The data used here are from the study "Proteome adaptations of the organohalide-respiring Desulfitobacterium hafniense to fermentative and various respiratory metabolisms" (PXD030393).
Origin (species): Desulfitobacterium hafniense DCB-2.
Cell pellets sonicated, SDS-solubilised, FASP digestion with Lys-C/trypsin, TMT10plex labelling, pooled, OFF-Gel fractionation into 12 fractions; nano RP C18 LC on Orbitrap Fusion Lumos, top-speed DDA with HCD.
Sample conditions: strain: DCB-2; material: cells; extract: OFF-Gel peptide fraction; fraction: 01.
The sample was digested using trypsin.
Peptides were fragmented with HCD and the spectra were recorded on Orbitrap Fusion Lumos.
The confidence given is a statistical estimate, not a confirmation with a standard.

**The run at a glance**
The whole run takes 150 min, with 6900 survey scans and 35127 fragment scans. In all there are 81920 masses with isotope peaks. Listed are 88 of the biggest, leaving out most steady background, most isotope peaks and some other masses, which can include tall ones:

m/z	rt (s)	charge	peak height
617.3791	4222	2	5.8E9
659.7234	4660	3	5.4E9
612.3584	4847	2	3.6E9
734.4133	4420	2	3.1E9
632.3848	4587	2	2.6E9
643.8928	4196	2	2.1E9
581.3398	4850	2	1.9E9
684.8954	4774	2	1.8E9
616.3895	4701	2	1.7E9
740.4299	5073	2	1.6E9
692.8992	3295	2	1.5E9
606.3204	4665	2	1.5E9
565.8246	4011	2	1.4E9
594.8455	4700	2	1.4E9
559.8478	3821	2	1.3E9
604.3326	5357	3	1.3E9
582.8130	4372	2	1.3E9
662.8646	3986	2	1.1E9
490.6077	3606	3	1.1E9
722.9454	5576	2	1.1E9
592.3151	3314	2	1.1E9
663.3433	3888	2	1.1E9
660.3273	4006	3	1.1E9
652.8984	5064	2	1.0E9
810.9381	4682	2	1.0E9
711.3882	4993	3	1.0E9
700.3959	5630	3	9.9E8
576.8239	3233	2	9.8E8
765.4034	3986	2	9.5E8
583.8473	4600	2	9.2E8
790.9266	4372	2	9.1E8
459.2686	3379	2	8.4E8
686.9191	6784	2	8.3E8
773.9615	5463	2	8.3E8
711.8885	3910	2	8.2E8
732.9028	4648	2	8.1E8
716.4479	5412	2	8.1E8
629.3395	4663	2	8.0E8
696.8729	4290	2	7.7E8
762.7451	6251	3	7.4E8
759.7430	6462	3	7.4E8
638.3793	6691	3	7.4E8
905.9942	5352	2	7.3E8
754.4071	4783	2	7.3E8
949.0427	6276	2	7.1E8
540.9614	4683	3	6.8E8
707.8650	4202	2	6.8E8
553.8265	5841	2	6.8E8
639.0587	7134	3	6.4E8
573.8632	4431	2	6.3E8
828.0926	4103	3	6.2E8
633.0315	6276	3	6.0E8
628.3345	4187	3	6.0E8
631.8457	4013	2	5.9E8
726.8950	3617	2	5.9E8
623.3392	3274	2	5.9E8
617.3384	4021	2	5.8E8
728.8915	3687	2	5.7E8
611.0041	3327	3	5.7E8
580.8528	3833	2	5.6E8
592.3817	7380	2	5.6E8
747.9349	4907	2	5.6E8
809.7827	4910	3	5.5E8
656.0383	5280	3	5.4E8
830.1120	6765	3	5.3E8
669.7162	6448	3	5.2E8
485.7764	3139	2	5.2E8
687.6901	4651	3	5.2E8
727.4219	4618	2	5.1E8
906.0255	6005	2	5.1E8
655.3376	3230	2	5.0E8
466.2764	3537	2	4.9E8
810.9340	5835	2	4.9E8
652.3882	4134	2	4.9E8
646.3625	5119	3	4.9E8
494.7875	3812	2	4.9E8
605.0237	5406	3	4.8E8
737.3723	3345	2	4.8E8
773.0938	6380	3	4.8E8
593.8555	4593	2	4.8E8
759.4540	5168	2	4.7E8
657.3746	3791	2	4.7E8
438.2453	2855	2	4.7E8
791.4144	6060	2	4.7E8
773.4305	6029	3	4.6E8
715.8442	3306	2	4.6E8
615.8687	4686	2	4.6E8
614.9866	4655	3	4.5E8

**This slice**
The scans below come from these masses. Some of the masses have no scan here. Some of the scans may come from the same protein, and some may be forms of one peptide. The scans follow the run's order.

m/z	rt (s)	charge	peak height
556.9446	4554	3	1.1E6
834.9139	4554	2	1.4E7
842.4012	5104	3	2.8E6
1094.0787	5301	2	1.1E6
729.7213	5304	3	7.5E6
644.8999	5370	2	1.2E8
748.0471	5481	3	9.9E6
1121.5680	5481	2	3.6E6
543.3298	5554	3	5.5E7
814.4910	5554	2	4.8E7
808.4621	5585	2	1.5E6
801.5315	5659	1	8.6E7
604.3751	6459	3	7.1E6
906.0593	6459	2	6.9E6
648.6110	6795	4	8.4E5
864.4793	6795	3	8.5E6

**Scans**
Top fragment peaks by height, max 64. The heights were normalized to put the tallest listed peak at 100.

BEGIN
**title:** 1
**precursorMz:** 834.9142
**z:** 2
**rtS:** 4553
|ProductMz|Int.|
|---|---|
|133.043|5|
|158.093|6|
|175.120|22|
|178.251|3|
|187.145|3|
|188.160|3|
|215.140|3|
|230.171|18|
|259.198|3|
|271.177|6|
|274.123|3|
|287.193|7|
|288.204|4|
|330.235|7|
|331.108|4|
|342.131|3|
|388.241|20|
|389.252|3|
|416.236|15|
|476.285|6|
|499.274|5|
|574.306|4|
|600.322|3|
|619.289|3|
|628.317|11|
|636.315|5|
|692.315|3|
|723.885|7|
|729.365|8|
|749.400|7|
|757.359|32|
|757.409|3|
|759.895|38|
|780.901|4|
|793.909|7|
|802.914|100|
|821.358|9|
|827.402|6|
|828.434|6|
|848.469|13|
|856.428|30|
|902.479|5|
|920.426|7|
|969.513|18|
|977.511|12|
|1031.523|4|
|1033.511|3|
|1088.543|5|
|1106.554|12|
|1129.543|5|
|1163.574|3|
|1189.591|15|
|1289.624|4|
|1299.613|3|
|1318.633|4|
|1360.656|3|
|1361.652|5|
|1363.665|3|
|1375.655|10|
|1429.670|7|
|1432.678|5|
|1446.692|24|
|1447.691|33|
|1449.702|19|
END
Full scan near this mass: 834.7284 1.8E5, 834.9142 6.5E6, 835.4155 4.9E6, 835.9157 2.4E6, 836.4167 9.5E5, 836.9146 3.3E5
Rank 1: [TMT6plex]-GEM[Oxidation]EEVLC[Carbamidomethyl]STLR (confidence 0.99)
From: Branched-chain-amino-acid aminotransferase (ilvE, B8FU94)
Interpreted peaks:
m/z 175.120: y1
m/z 288.204: y2
m/z 389.252: y3
m/z 476.285: y4
m/z 636.315: y5
m/z 749.400: y6
m/z 848.469: y7
m/z 977.511: y8
m/z 1106.554: y9
m/z 287.193: b1
m/z 416.236: b2
m/z 692.315: b4
m/z 821.358: b5
m/z 920.426: b6
m/z 1033.511: b7
m/z 158.093: y1-NH3
m/z 271.177: y2-NH3
m/z 619.289: y5-NH3
m/z 1088.543: y9-H2O
m/z 1189.591: y10-CH4SO
m/z 1318.633: y11-CH4SO
m/z 499.274: b3-CH4SO
m/z 628.317: b4-CH4SO
m/z 757.359: b5-CH4SO
m/z 856.428: b6-CH4SO
m/z 969.513: b7-CH4SO
m/z 1129.543: b8-CH4SO
m/z 259.198: a1
m/z 388.241: a2
m/z 802.914: parent-CH4SO^2
m/z 133.043: immonium C(cam)
m/z 230.171: intact tag

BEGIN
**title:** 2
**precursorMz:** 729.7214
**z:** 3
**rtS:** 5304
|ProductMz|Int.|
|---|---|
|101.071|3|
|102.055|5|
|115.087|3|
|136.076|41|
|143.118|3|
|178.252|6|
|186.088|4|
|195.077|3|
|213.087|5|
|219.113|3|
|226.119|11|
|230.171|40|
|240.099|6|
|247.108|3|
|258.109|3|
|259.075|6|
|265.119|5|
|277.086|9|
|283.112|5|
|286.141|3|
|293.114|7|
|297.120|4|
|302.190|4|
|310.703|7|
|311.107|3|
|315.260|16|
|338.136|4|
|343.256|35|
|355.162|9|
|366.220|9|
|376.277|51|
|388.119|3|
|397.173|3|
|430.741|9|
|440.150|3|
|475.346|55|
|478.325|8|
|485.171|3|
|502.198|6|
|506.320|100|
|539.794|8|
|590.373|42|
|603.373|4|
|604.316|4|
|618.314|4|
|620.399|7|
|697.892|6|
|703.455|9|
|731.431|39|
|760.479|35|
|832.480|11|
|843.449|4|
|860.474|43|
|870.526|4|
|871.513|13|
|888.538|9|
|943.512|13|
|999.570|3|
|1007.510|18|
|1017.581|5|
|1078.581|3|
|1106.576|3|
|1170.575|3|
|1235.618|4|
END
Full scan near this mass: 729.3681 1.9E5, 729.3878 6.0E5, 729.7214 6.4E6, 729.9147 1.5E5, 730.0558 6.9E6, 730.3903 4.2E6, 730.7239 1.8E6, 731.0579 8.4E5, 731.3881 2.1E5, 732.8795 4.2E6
Rank 1: [TMT6plex]-IYPQEM[Oxidation]YEQGLDVK[TMT6plex] (confidence 0.99)
From: Branched-chain-amino-acid aminotransferase (ilvE, B8FU94)
Interpreted peaks:
m/z 376.277: y1
m/z 475.346: y2
m/z 590.373: y3
m/z 703.455: y4
m/z 760.479: y5
m/z 888.538: y6
m/z 1017.581: y7
m/z 343.256: b1
m/z 506.320: b2
m/z 603.373: b3
m/z 731.431: b4
m/z 860.474: b5
m/z 1007.510: b6
m/z 1170.575: b7
m/z 870.526: y6-H2O
m/z 871.513: y6-NH3
m/z 999.570: y7-H2O
m/z 843.449: b5-NH3
m/z 943.512: b6-CH4SO
m/z 1106.576: b7-CH4SO
m/z 1235.618: b8-CH4SO
m/z 315.260: a1
m/z 478.325: a2
m/z 832.480: a5
m/z 186.088: internal-QG
m/z 226.119: internal-PQ
m/z 240.099: internal-QE-H2O
m/z 258.109: internal-QE
m/z 259.075: internal-EM[Oxidation]-H2O
m/z 265.119: internal-YE-CO
m/z 277.086: internal-EM[Oxidation]
m/z 283.112: internal-M[Oxidation]Y-CO
m/z 286.141: internal-GLD
m/z 293.114: internal-YE
m/z 311.107: internal-M[Oxidation]Y
m/z 355.162: internal-PQE
m/z 440.150: internal-EM[Oxidation]Y
m/z 502.198: internal-PQEM[Oxidation]
m/z 101.071: immonium Q
m/z 102.055: immonium E
m/z 136.076: immonium Y
m/z 230.171: intact tag

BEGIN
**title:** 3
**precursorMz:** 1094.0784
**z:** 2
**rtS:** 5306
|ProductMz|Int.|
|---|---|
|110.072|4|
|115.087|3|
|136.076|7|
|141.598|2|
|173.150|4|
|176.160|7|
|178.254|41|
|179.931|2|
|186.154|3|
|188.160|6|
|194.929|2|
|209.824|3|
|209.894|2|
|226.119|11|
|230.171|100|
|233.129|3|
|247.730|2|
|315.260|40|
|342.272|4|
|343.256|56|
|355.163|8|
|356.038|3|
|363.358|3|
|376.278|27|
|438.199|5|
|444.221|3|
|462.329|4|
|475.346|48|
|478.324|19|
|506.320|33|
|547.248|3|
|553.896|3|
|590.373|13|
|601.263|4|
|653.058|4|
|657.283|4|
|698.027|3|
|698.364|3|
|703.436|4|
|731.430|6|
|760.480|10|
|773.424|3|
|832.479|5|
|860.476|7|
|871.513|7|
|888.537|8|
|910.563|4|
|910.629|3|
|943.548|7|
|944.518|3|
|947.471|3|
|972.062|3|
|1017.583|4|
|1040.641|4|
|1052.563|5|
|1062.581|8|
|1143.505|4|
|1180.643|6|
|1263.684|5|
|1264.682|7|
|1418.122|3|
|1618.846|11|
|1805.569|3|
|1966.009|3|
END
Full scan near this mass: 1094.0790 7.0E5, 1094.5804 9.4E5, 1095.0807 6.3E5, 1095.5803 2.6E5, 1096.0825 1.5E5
Same neutral mass as scan 2, in a different charge state and at about the same time. Shared peaks include scan 2's b4, b5, y1, y2, y3, y5, y6 and y7.
Rank 1: [TMT6plex]-IYPQEM[Oxidation]YEQGLDVK[TMT6plex] (confidence 0.99)
From: Branched-chain-amino-acid aminotransferase (ilvE, B8FU94)
Interpreted peaks:
m/z 376.278: y1
m/z 475.346: y2
m/z 590.373: y3
m/z 760.480: y5
m/z 888.537: y6
m/z 1017.583: y7
m/z 1180.643: y8
m/z 343.256: b1
m/z 506.320: b2
m/z 731.430: b4
m/z 860.476: b5
m/z 871.513: y6-NH3
m/z 1263.684: y9-CH4SO
m/z 315.260: a1
m/z 478.324: a2
m/z 703.436: a4
m/z 832.479: a5
m/z 226.119: internal-PQ
m/z 355.163: internal-PQE
m/z 136.076: immonium Y
m/z 230.171: intact tag
m/z 1264.682: y9-CH4SO M+1

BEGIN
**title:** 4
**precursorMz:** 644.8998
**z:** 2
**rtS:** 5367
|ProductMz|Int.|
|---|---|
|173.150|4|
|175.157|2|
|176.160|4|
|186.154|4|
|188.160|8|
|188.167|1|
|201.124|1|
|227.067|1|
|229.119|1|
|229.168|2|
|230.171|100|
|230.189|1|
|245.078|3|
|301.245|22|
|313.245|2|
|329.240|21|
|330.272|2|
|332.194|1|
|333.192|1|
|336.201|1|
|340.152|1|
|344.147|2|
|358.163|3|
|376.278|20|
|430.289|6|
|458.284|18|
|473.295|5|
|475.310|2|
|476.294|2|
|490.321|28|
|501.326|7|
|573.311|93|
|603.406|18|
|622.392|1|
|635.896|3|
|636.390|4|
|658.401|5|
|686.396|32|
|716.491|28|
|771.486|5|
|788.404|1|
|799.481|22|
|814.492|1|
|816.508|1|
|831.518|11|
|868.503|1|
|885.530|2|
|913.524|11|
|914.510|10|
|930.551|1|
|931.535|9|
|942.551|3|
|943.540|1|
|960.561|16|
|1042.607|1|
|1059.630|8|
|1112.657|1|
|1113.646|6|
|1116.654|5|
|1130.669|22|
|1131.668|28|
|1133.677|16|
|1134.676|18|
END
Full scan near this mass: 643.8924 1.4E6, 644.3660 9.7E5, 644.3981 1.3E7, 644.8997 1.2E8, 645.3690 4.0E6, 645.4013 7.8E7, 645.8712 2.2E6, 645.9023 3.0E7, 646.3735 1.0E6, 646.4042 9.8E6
Rank 1: [TMT6plex]-VEDLLNK[TMT6plex] (confidence 0.99)
From: a variant or close relative of Alanine--tRNA ligase (alaS, Q24UT2)
Interpreted peaks:
m/z 376.278: y1
m/z 490.321: y2
m/z 603.406: y3
m/z 716.491: y4
m/z 831.518: y5
m/z 960.561: y6
m/z 329.240: b1
m/z 458.284: b2
m/z 573.311: b3
m/z 686.396: b4
m/z 799.481: b5
m/z 913.524: b6
m/z 473.295: y2-NH3
m/z 814.492: y5-NH3
m/z 942.551: y6-H2O
m/z 943.540: y6-NH3
m/z 301.245: a1
m/z 430.289: a2
m/z 658.401: a4
m/z 771.486: a5
m/z 885.530: a6
m/z 635.896: parent-H2O^2
m/z 636.390: parent-NH3^2
m/z 201.124: internal-DL-CO
m/z 227.067: internal-ED-H2O
m/z 229.119: internal-DL
m/z 245.078: internal-ED
m/z 340.152: internal-EDL-H2O
m/z 358.163: internal-EDL
m/z 230.171: intact tag

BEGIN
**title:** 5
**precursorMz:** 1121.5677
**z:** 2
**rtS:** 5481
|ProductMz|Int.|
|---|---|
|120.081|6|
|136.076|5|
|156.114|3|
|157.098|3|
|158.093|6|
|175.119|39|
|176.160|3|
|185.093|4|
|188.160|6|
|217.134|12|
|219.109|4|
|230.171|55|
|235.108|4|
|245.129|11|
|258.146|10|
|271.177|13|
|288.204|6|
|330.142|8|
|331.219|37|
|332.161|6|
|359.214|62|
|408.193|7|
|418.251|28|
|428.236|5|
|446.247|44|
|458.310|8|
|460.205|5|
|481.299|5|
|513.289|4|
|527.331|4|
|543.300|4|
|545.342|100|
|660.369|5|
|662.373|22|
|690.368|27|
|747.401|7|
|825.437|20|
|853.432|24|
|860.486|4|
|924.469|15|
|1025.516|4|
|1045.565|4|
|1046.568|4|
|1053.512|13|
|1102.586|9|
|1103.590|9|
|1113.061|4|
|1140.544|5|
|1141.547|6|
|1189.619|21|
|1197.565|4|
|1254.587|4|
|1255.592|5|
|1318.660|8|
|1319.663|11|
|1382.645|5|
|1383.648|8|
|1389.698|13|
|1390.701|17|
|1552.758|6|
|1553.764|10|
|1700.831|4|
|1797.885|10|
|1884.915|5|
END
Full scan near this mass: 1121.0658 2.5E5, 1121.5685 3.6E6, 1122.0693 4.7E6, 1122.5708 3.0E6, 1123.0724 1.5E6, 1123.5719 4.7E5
Rank 1: [TMT6plex]-ESPFYAESGGQISDSGLIR (confidence 0.99)
From: a variant or close relative of Alanine--tRNA ligase (alaS, Q24UT2)
Interpreted peaks:
m/z 175.119: y1
m/z 288.204: y2
m/z 458.310: y4
m/z 545.342: y5
m/z 660.369: y6
m/z 747.401: y7
m/z 860.486: y8
m/z 1045.565: y10
m/z 1102.586: y11
m/z 1189.619: y12
m/z 1318.660: y13
m/z 1389.698: y14
m/z 1552.758: y15
m/z 359.214: b1
m/z 446.247: b2
m/z 543.300: b3
m/z 690.368: b4
m/z 853.432: b5
m/z 924.469: b6
m/z 1053.512: b7
m/z 1140.544: b8
m/z 1197.565: b9
m/z 1254.587: b10
m/z 1382.645: b11
m/z 158.093: y1-NH3
m/z 271.177: y2-NH3
m/z 527.331: y5-H2O
m/z 428.236: b2-H2O
m/z 331.219: a1
m/z 418.251: a2
m/z 662.373: a4
m/z 825.437: a5
m/z 1025.516: a7
m/z 1113.061: parent-NH3^2
m/z 157.098: internal-SP-CO
m/z 185.093: internal-SP
m/z 217.134: internal-PF-CO
m/z 235.108: internal-YA
m/z 245.129: internal-PF
m/z 258.146: internal-SGL
m/z 330.142: internal-SGGQ
m/z 332.161: internal-SPF
m/z 408.193: internal-PFY
m/z 120.081: immonium F
m/z 136.076: immonium Y
m/z 230.171: intact tag
m/z 1046.568: y10 M+1
m/z 1103.590: y11 M+1
m/z 1141.547: b8 M+1
m/z 1255.592: b10 M+1
m/z 1319.663: y13 M+1
m/z 1383.648: b11 M+1
m/z 1390.701: y14 M+1
m/z 1553.764: y15 M+1

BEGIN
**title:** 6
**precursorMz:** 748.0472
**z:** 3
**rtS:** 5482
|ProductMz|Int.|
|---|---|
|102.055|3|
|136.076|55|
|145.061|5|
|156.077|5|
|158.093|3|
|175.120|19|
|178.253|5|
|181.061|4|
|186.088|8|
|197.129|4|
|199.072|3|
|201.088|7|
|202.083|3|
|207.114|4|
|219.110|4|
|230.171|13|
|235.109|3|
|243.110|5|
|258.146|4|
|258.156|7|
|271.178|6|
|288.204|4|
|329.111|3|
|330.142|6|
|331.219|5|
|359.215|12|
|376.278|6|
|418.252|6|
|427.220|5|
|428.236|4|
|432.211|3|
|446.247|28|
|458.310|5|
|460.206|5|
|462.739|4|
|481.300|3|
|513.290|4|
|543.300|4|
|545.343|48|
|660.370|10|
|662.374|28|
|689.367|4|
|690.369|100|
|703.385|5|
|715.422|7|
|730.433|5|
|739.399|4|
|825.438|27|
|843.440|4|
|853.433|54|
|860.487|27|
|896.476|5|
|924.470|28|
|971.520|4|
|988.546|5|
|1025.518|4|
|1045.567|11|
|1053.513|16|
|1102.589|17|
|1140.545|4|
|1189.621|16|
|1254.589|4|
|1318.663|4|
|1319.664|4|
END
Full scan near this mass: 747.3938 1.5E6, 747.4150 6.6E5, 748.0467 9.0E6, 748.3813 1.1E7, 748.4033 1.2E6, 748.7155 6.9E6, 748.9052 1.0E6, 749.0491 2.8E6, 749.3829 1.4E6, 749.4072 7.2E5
Same neutral mass as scan 5, at another charge and at about the same time. The peaks in common include that scan's y4, y5, y6, y8, y10, y11, y12 and y13.
Rank 1: [TMT6plex]-ESPFYAESGGQISDSGLIR (confidence 0.99)
From: a variant or close relative of Alanine--tRNA ligase (alaS, Q24UT2)
Interpreted peaks:
m/z 175.120: y1
m/z 288.204: y2
m/z 458.310: y4
m/z 545.343: y5
m/z 660.370: y6
m/z 860.487: y8
m/z 988.546: y9
m/z 1045.567: y10
m/z 1102.589: y11
m/z 1189.621: y12
m/z 1318.663: y13
m/z 359.215: b1
m/z 446.247: b2
m/z 543.300: b3
m/z 690.369: b4
m/z 853.433: b5
m/z 924.470: b6
m/z 1053.513: b7
m/z 1140.545: b8
m/z 1254.589: b10
m/z 158.093: y1-NH3
m/z 271.178: y2-NH3
m/z 971.520: y9-NH3
m/z 428.236: b2-H2O
m/z 331.219: a1
m/z 418.252: a2
m/z 662.374: a4
m/z 825.438: a5
m/z 896.476: a6
m/z 1025.518: a7
m/z 145.061: internal-SG
m/z 186.088: internal-GQ
m/z 201.088: internal-AE
m/z 202.083: internal-SGG
m/z 207.114: internal-YA-CO
m/z 235.109: internal-YA
m/z 243.110: internal-GGQ
m/z 258.146: internal-SGL
m/z 330.142: internal-SGGQ
m/z 102.055: immonium E
m/z 136.076: immonium Y
m/z 230.171: intact tag
m/z 1319.664: y13 M+1

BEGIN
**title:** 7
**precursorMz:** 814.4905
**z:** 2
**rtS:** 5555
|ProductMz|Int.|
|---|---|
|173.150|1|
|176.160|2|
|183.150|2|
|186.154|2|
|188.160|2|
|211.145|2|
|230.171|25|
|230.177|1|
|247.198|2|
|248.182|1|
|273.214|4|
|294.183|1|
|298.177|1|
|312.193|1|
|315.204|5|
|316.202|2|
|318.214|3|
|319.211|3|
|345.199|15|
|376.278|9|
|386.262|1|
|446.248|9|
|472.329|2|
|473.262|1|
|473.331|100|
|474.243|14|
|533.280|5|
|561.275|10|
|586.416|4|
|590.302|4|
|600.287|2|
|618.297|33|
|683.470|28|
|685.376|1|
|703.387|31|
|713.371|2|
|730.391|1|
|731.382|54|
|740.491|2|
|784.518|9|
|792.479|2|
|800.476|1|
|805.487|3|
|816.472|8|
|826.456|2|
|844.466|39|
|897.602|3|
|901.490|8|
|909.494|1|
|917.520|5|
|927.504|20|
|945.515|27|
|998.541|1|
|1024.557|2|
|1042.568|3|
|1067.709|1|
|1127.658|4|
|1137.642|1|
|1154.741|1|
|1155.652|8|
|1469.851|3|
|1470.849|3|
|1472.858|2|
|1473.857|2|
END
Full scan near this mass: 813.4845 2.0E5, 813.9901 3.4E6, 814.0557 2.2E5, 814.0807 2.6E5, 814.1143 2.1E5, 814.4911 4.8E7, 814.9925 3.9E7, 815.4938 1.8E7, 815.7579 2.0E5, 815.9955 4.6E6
Rank 1: [TMT6plex]-DESGLLTPLPK[TMT6plex] (confidence 0.99)
From: a variant or close relative of Alanine--tRNA ligase (alaS, Q24UT2)
Interpreted peaks:
m/z 376.278: y1
m/z 473.331: y2
m/z 586.416: y3
m/z 683.470: y4
m/z 784.518: y5
m/z 897.602: y6
m/z 1067.709: y8
m/z 1154.741: y9
m/z 345.199: b1
m/z 474.243: b2
m/z 561.275: b3
m/z 618.297: b4
m/z 731.382: b5
m/z 844.466: b6
m/z 945.515: b7
m/z 1042.568: b8
m/z 1155.652: b9
m/z 600.287: b4-H2O
m/z 713.371: b5-H2O
m/z 826.456: b6-H2O
m/z 927.504: b7-H2O
m/z 1024.557: b8-H2O
m/z 1137.642: b9-H2O
m/z 446.248: a2
m/z 533.280: a3
m/z 590.302: a4
m/z 703.387: a5
m/z 816.472: a6
m/z 917.520: a7
m/z 1127.658: a9
m/z 805.487: parent-H2O^2
m/z 183.150: internal-PL-CO
m/z 211.145: internal-PL
m/z 294.183: internal-LTP-H2O
m/z 312.193: internal-LTP
m/z 230.171: intact tag

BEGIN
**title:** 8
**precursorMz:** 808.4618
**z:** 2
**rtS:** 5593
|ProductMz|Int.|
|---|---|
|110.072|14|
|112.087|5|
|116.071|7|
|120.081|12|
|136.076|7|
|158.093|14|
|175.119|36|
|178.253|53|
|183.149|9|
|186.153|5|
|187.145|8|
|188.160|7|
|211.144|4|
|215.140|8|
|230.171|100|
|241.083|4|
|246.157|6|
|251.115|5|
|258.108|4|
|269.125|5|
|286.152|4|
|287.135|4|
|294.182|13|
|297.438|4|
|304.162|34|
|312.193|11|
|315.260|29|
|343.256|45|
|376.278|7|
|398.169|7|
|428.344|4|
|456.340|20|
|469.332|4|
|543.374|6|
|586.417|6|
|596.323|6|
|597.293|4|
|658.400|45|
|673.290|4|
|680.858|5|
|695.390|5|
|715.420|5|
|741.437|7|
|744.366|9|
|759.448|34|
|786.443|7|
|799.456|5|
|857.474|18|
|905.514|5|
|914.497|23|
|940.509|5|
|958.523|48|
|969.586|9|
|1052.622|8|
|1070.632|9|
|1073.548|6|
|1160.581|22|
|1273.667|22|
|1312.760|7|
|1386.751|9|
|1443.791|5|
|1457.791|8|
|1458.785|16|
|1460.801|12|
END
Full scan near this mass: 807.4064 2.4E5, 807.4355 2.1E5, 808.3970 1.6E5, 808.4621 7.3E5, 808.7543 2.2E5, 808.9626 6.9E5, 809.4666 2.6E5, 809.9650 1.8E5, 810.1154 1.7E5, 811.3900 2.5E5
Rank 1: [TMT6plex]-LISDTPITIEER (confidence 0.99)
From: site-specific DNA-methyltransferase (adenine-specific) (Dhaf_0632, B8FV52)
Interpreted peaks:
m/z 175.119: y1
m/z 304.162: y2
m/z 857.474: y7
m/z 958.523: y8
m/z 1073.548: y9
m/z 1160.581: y10
m/z 1273.667: y11
m/z 343.256: b1
m/z 456.340: b2
m/z 543.374: b3
m/z 658.400: b4
m/z 759.448: b5
m/z 969.586: b7
m/z 1070.632: b8
m/z 1312.760: b10
m/z 158.093: y1-NH3
m/z 286.152: y2-H2O
m/z 287.135: y2-NH3
m/z 940.509: y8-H2O
m/z 741.437: b5-H2O
m/z 1052.622: b8-H2O
m/z 315.260: a1
m/z 428.344: a2
m/z 799.456: parent-H2O^2
m/z 183.149: internal-PI-CO
m/z 187.145: internal-IT-CO
m/z 211.144: internal-PI
m/z 215.140: internal-IT
m/z 294.182: internal-TPI-H2O
m/z 312.193: internal-TPI
m/z 112.087: immonium R-NH3
m/z 230.171: intact tag

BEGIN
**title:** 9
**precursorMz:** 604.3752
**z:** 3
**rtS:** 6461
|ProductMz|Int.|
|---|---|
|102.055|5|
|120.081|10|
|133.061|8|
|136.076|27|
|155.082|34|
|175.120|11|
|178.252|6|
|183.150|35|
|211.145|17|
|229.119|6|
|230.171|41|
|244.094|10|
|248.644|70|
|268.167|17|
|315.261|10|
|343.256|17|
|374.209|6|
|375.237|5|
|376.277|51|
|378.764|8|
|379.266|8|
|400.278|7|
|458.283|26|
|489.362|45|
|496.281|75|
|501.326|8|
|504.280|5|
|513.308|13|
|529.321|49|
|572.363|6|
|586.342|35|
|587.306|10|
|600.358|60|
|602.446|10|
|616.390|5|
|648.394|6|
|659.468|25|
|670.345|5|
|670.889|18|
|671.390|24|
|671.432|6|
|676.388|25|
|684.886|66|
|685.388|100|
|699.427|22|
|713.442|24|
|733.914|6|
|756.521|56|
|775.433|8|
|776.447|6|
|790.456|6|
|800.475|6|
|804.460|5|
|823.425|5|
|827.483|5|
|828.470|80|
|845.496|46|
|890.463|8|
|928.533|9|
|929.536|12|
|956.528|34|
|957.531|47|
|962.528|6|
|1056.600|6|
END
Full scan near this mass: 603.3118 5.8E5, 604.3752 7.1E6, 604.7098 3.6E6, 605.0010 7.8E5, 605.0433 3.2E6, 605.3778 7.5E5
Rank 1: [TMT6plex]-LGEALDQVPGIIK[TMT6plex] (confidence 0.99)
From: a variant or close relative of Alanine--tRNA ligase (alaS, Q24UT2)
Interpreted peaks:
m/z 376.277: y1
m/z 489.362: y2
m/z 602.446: y3
m/z 659.468: y4
m/z 756.521: y5
m/z 378.764: y5^2
m/z 343.256: b1
m/z 400.278: b2
m/z 529.321: b3
m/z 600.358: b4
m/z 713.442: b5
m/z 828.470: b6
m/z 956.528: b7
m/z 315.261: a1
m/z 501.326: a3
m/z 572.363: a4
m/z 800.475: a6
m/z 928.533: a7
m/z 268.167: internal-PGI
m/z 102.055: immonium E
m/z 230.171: intact tag
Another precursor seems to contribute: [TMT6plex]-LGEFM[Oxidation]VDSALESLR, 3+, precursor 604.65. Ions: y1 175.120, y3 375.237, y4 504.280, b4 676.388, y7 775.433, b5 823.425, y8 890.463

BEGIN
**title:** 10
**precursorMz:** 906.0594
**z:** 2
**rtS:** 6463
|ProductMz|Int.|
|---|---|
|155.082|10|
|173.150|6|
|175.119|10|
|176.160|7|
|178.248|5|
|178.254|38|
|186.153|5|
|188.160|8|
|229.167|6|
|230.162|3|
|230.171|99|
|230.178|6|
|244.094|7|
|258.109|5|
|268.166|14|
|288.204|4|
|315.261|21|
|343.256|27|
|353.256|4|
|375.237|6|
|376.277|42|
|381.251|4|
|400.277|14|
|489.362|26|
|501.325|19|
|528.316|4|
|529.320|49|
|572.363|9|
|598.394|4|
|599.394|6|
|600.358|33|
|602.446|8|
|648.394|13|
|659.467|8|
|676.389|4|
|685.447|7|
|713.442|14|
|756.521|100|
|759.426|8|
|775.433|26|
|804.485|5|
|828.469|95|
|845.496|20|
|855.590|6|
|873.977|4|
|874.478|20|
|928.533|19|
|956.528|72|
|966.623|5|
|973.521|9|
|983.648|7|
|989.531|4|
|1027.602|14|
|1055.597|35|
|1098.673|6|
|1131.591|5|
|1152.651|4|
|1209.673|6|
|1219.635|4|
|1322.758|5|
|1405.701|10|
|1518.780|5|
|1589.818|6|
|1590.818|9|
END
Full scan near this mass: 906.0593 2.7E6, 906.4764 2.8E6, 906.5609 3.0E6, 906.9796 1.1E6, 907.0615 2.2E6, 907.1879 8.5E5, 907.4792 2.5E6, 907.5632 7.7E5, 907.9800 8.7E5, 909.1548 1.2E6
The same neutral mass as scan 9, at another charge and at about the same time. Recurring here: scan 9's b5, b6, b7, y1, y2, y3, y4 and y5.
Rank 1: [TMT6plex]-LGEALDQVPGIIK[TMT6plex] (confidence 0.99)
From: a variant or close relative of Alanine--tRNA ligase (alaS, Q24UT2)
Interpreted peaks:
m/z 376.277: y1
m/z 489.362: y2
m/z 602.446: y3
m/z 659.467: y4
m/z 756.521: y5
m/z 855.590: y6
m/z 983.648: y7
m/z 1098.673: y8
m/z 343.256: b1
m/z 400.277: b2
m/z 529.320: b3
m/z 600.358: b4
m/z 713.442: b5
m/z 828.469: b6
m/z 956.528: b7
m/z 1055.597: b8
m/z 1152.651: b9
m/z 1209.673: b10
m/z 1322.758: b11
m/z 966.623: y7-NH3
m/z 315.261: a1
m/z 501.325: a3
m/z 572.363: a4
m/z 685.447: a5
m/z 928.533: a7
m/z 1027.602: a8
m/z 155.082: internal-PG
m/z 244.094: internal-DQ
m/z 258.109: internal-GEA
m/z 268.166: internal-PGI
m/z 381.251: internal-PGII
m/z 230.171: intact tag
Another precursor seems to contribute: [TMT6plex]-LGEFM[Oxidation]VDSALESLR, 2+, precursor 906.48. Ions: y1 175.119, y2 288.204, y3 375.237, b4 676.389, y7 775.433, y9 989.531

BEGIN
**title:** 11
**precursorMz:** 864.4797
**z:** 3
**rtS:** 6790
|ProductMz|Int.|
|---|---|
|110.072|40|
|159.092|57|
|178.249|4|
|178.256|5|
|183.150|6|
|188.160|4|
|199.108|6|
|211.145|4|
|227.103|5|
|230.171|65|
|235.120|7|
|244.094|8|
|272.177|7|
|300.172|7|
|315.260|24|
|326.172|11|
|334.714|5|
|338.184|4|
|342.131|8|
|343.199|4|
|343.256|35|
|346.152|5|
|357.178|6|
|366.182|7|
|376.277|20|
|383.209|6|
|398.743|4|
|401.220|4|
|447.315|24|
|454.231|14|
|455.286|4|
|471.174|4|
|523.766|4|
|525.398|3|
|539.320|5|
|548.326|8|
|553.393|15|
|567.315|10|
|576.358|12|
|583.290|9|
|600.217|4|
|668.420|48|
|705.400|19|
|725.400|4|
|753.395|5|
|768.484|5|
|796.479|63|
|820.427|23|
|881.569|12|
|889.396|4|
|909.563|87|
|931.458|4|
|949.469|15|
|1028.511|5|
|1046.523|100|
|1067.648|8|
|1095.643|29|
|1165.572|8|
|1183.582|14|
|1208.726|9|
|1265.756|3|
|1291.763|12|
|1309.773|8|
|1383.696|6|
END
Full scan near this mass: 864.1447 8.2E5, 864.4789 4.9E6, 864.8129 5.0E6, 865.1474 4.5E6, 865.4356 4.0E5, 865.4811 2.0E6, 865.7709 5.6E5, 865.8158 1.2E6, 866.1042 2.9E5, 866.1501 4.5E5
Rank 1: [TMT6plex]-LPIDQLWITVHPEDEEAK[TMT6plex] (confidence 0.99)
From: Alanine--tRNA ligase (alaS, Q24UT2)
Interpreted peaks:
m/z 376.277: y1
m/z 447.315: y2
m/z 576.358: y3
m/z 705.400: y4
m/z 820.427: y5
m/z 949.469: y6
m/z 1046.523: y7
m/z 523.766: y7^2
m/z 1183.582: y8
m/z 1383.696: y10
m/z 343.256: b1
m/z 553.393: b3
m/z 668.420: b4
m/z 796.479: b5
m/z 909.563: b6
m/z 1095.643: b7
m/z 1208.726: b8
m/z 1309.773: b9
m/z 931.458: y6-H2O
m/z 1028.511: y7-H2O
m/z 1165.572: y8-H2O
m/z 583.290: y8-H2O^2
m/z 1291.763: b9-H2O
m/z 315.260: a1
m/z 525.398: a3
m/z 768.484: a5
m/z 881.569: a6
m/z 1067.648: a7
m/z 183.150: internal-PI-CO
m/z 199.108: internal-PE-CO
m/z 211.145: internal-PI
m/z 227.103: internal-PE
m/z 235.120: internal-HP
m/z 244.094: internal-DQ
m/z 272.177: internal-LW-CO
m/z 300.172: internal-LW
m/z 326.172: internal-PID
m/z 338.184: internal-TVH
m/z 342.131: internal-PED
m/z 357.178: internal-IDQ
m/z 383.209: internal-WIT-H2O
m/z 401.220: internal-WIT
m/z 454.231: internal-PIDQ
m/z 471.174: internal-PEDE
m/z 567.315: internal-PIDQL
m/z 600.217: internal-PEDEE
m/z 753.395: internal-PIDQLW
m/z 110.072: immonium H
m/z 159.092: immonium W
m/z 230.171: intact tag

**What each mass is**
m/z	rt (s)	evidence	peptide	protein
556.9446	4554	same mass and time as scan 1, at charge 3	[TMT6plex]-GEM[Oxidation]EEVLC[Carbamidomethyl]STLR	ilvE
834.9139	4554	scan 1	[TMT6plex]-GEM[Oxidation]EEVLC[Carbamidomethyl]STLR	ilvE
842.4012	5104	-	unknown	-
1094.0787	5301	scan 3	[TMT6plex]-IYPQEM[Oxidation]YEQGLDVK[TMT6plex]	ilvE
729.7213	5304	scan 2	[TMT6plex]-IYPQEM[Oxidation]YEQGLDVK[TMT6plex]	ilvE
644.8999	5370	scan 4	[TMT6plex]-VEDLLNK[TMT6plex]	a variant or close relative of alaS
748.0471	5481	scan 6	[TMT6plex]-ESPFYAESGGQISDSGLIR	a variant or close relative of alaS
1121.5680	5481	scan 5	[TMT6plex]-ESPFYAESGGQISDSGLIR	a variant or close relative of alaS
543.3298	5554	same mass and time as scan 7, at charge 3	[TMT6plex]-DESGLLTPLPK[TMT6plex]	a variant or close relative of alaS
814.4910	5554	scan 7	[TMT6plex]-DESGLLTPLPK[TMT6plex]	a variant or close relative of alaS
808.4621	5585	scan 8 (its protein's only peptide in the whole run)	[TMT6plex]-LISDTPITIEER	site-specific DNA-methyltransferase (adenine-specific) (B8FV52) (rests on one peptide)
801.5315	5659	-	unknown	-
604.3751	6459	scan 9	[TMT6plex]-LGEALDQVPGIIK[TMT6plex]	a variant or close relative of alaS
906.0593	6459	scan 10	[TMT6plex]-LGEALDQVPGIIK[TMT6plex]	a variant or close relative of alaS
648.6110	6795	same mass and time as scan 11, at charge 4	[TMT6plex]-LPIDQLWITVHPEDEEAK[TMT6plex]	alaS
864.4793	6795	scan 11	[TMT6plex]-LPIDQLWITVHPEDEEAK[TMT6plex]	alaS

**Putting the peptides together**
- Scans 1, 2 and 3: 2 peptides of Branched-chain-amino-acid aminotransferase (ilvE, B8FU94). These scans cover residues 69-80 and 121-134 of its 293 residues.
- Scans 4, 5, 6, 7, 9, 10 and 11: 5 peptides of Alanine--tRNA ligase (alaS, Q24UT2) or of its close relatives.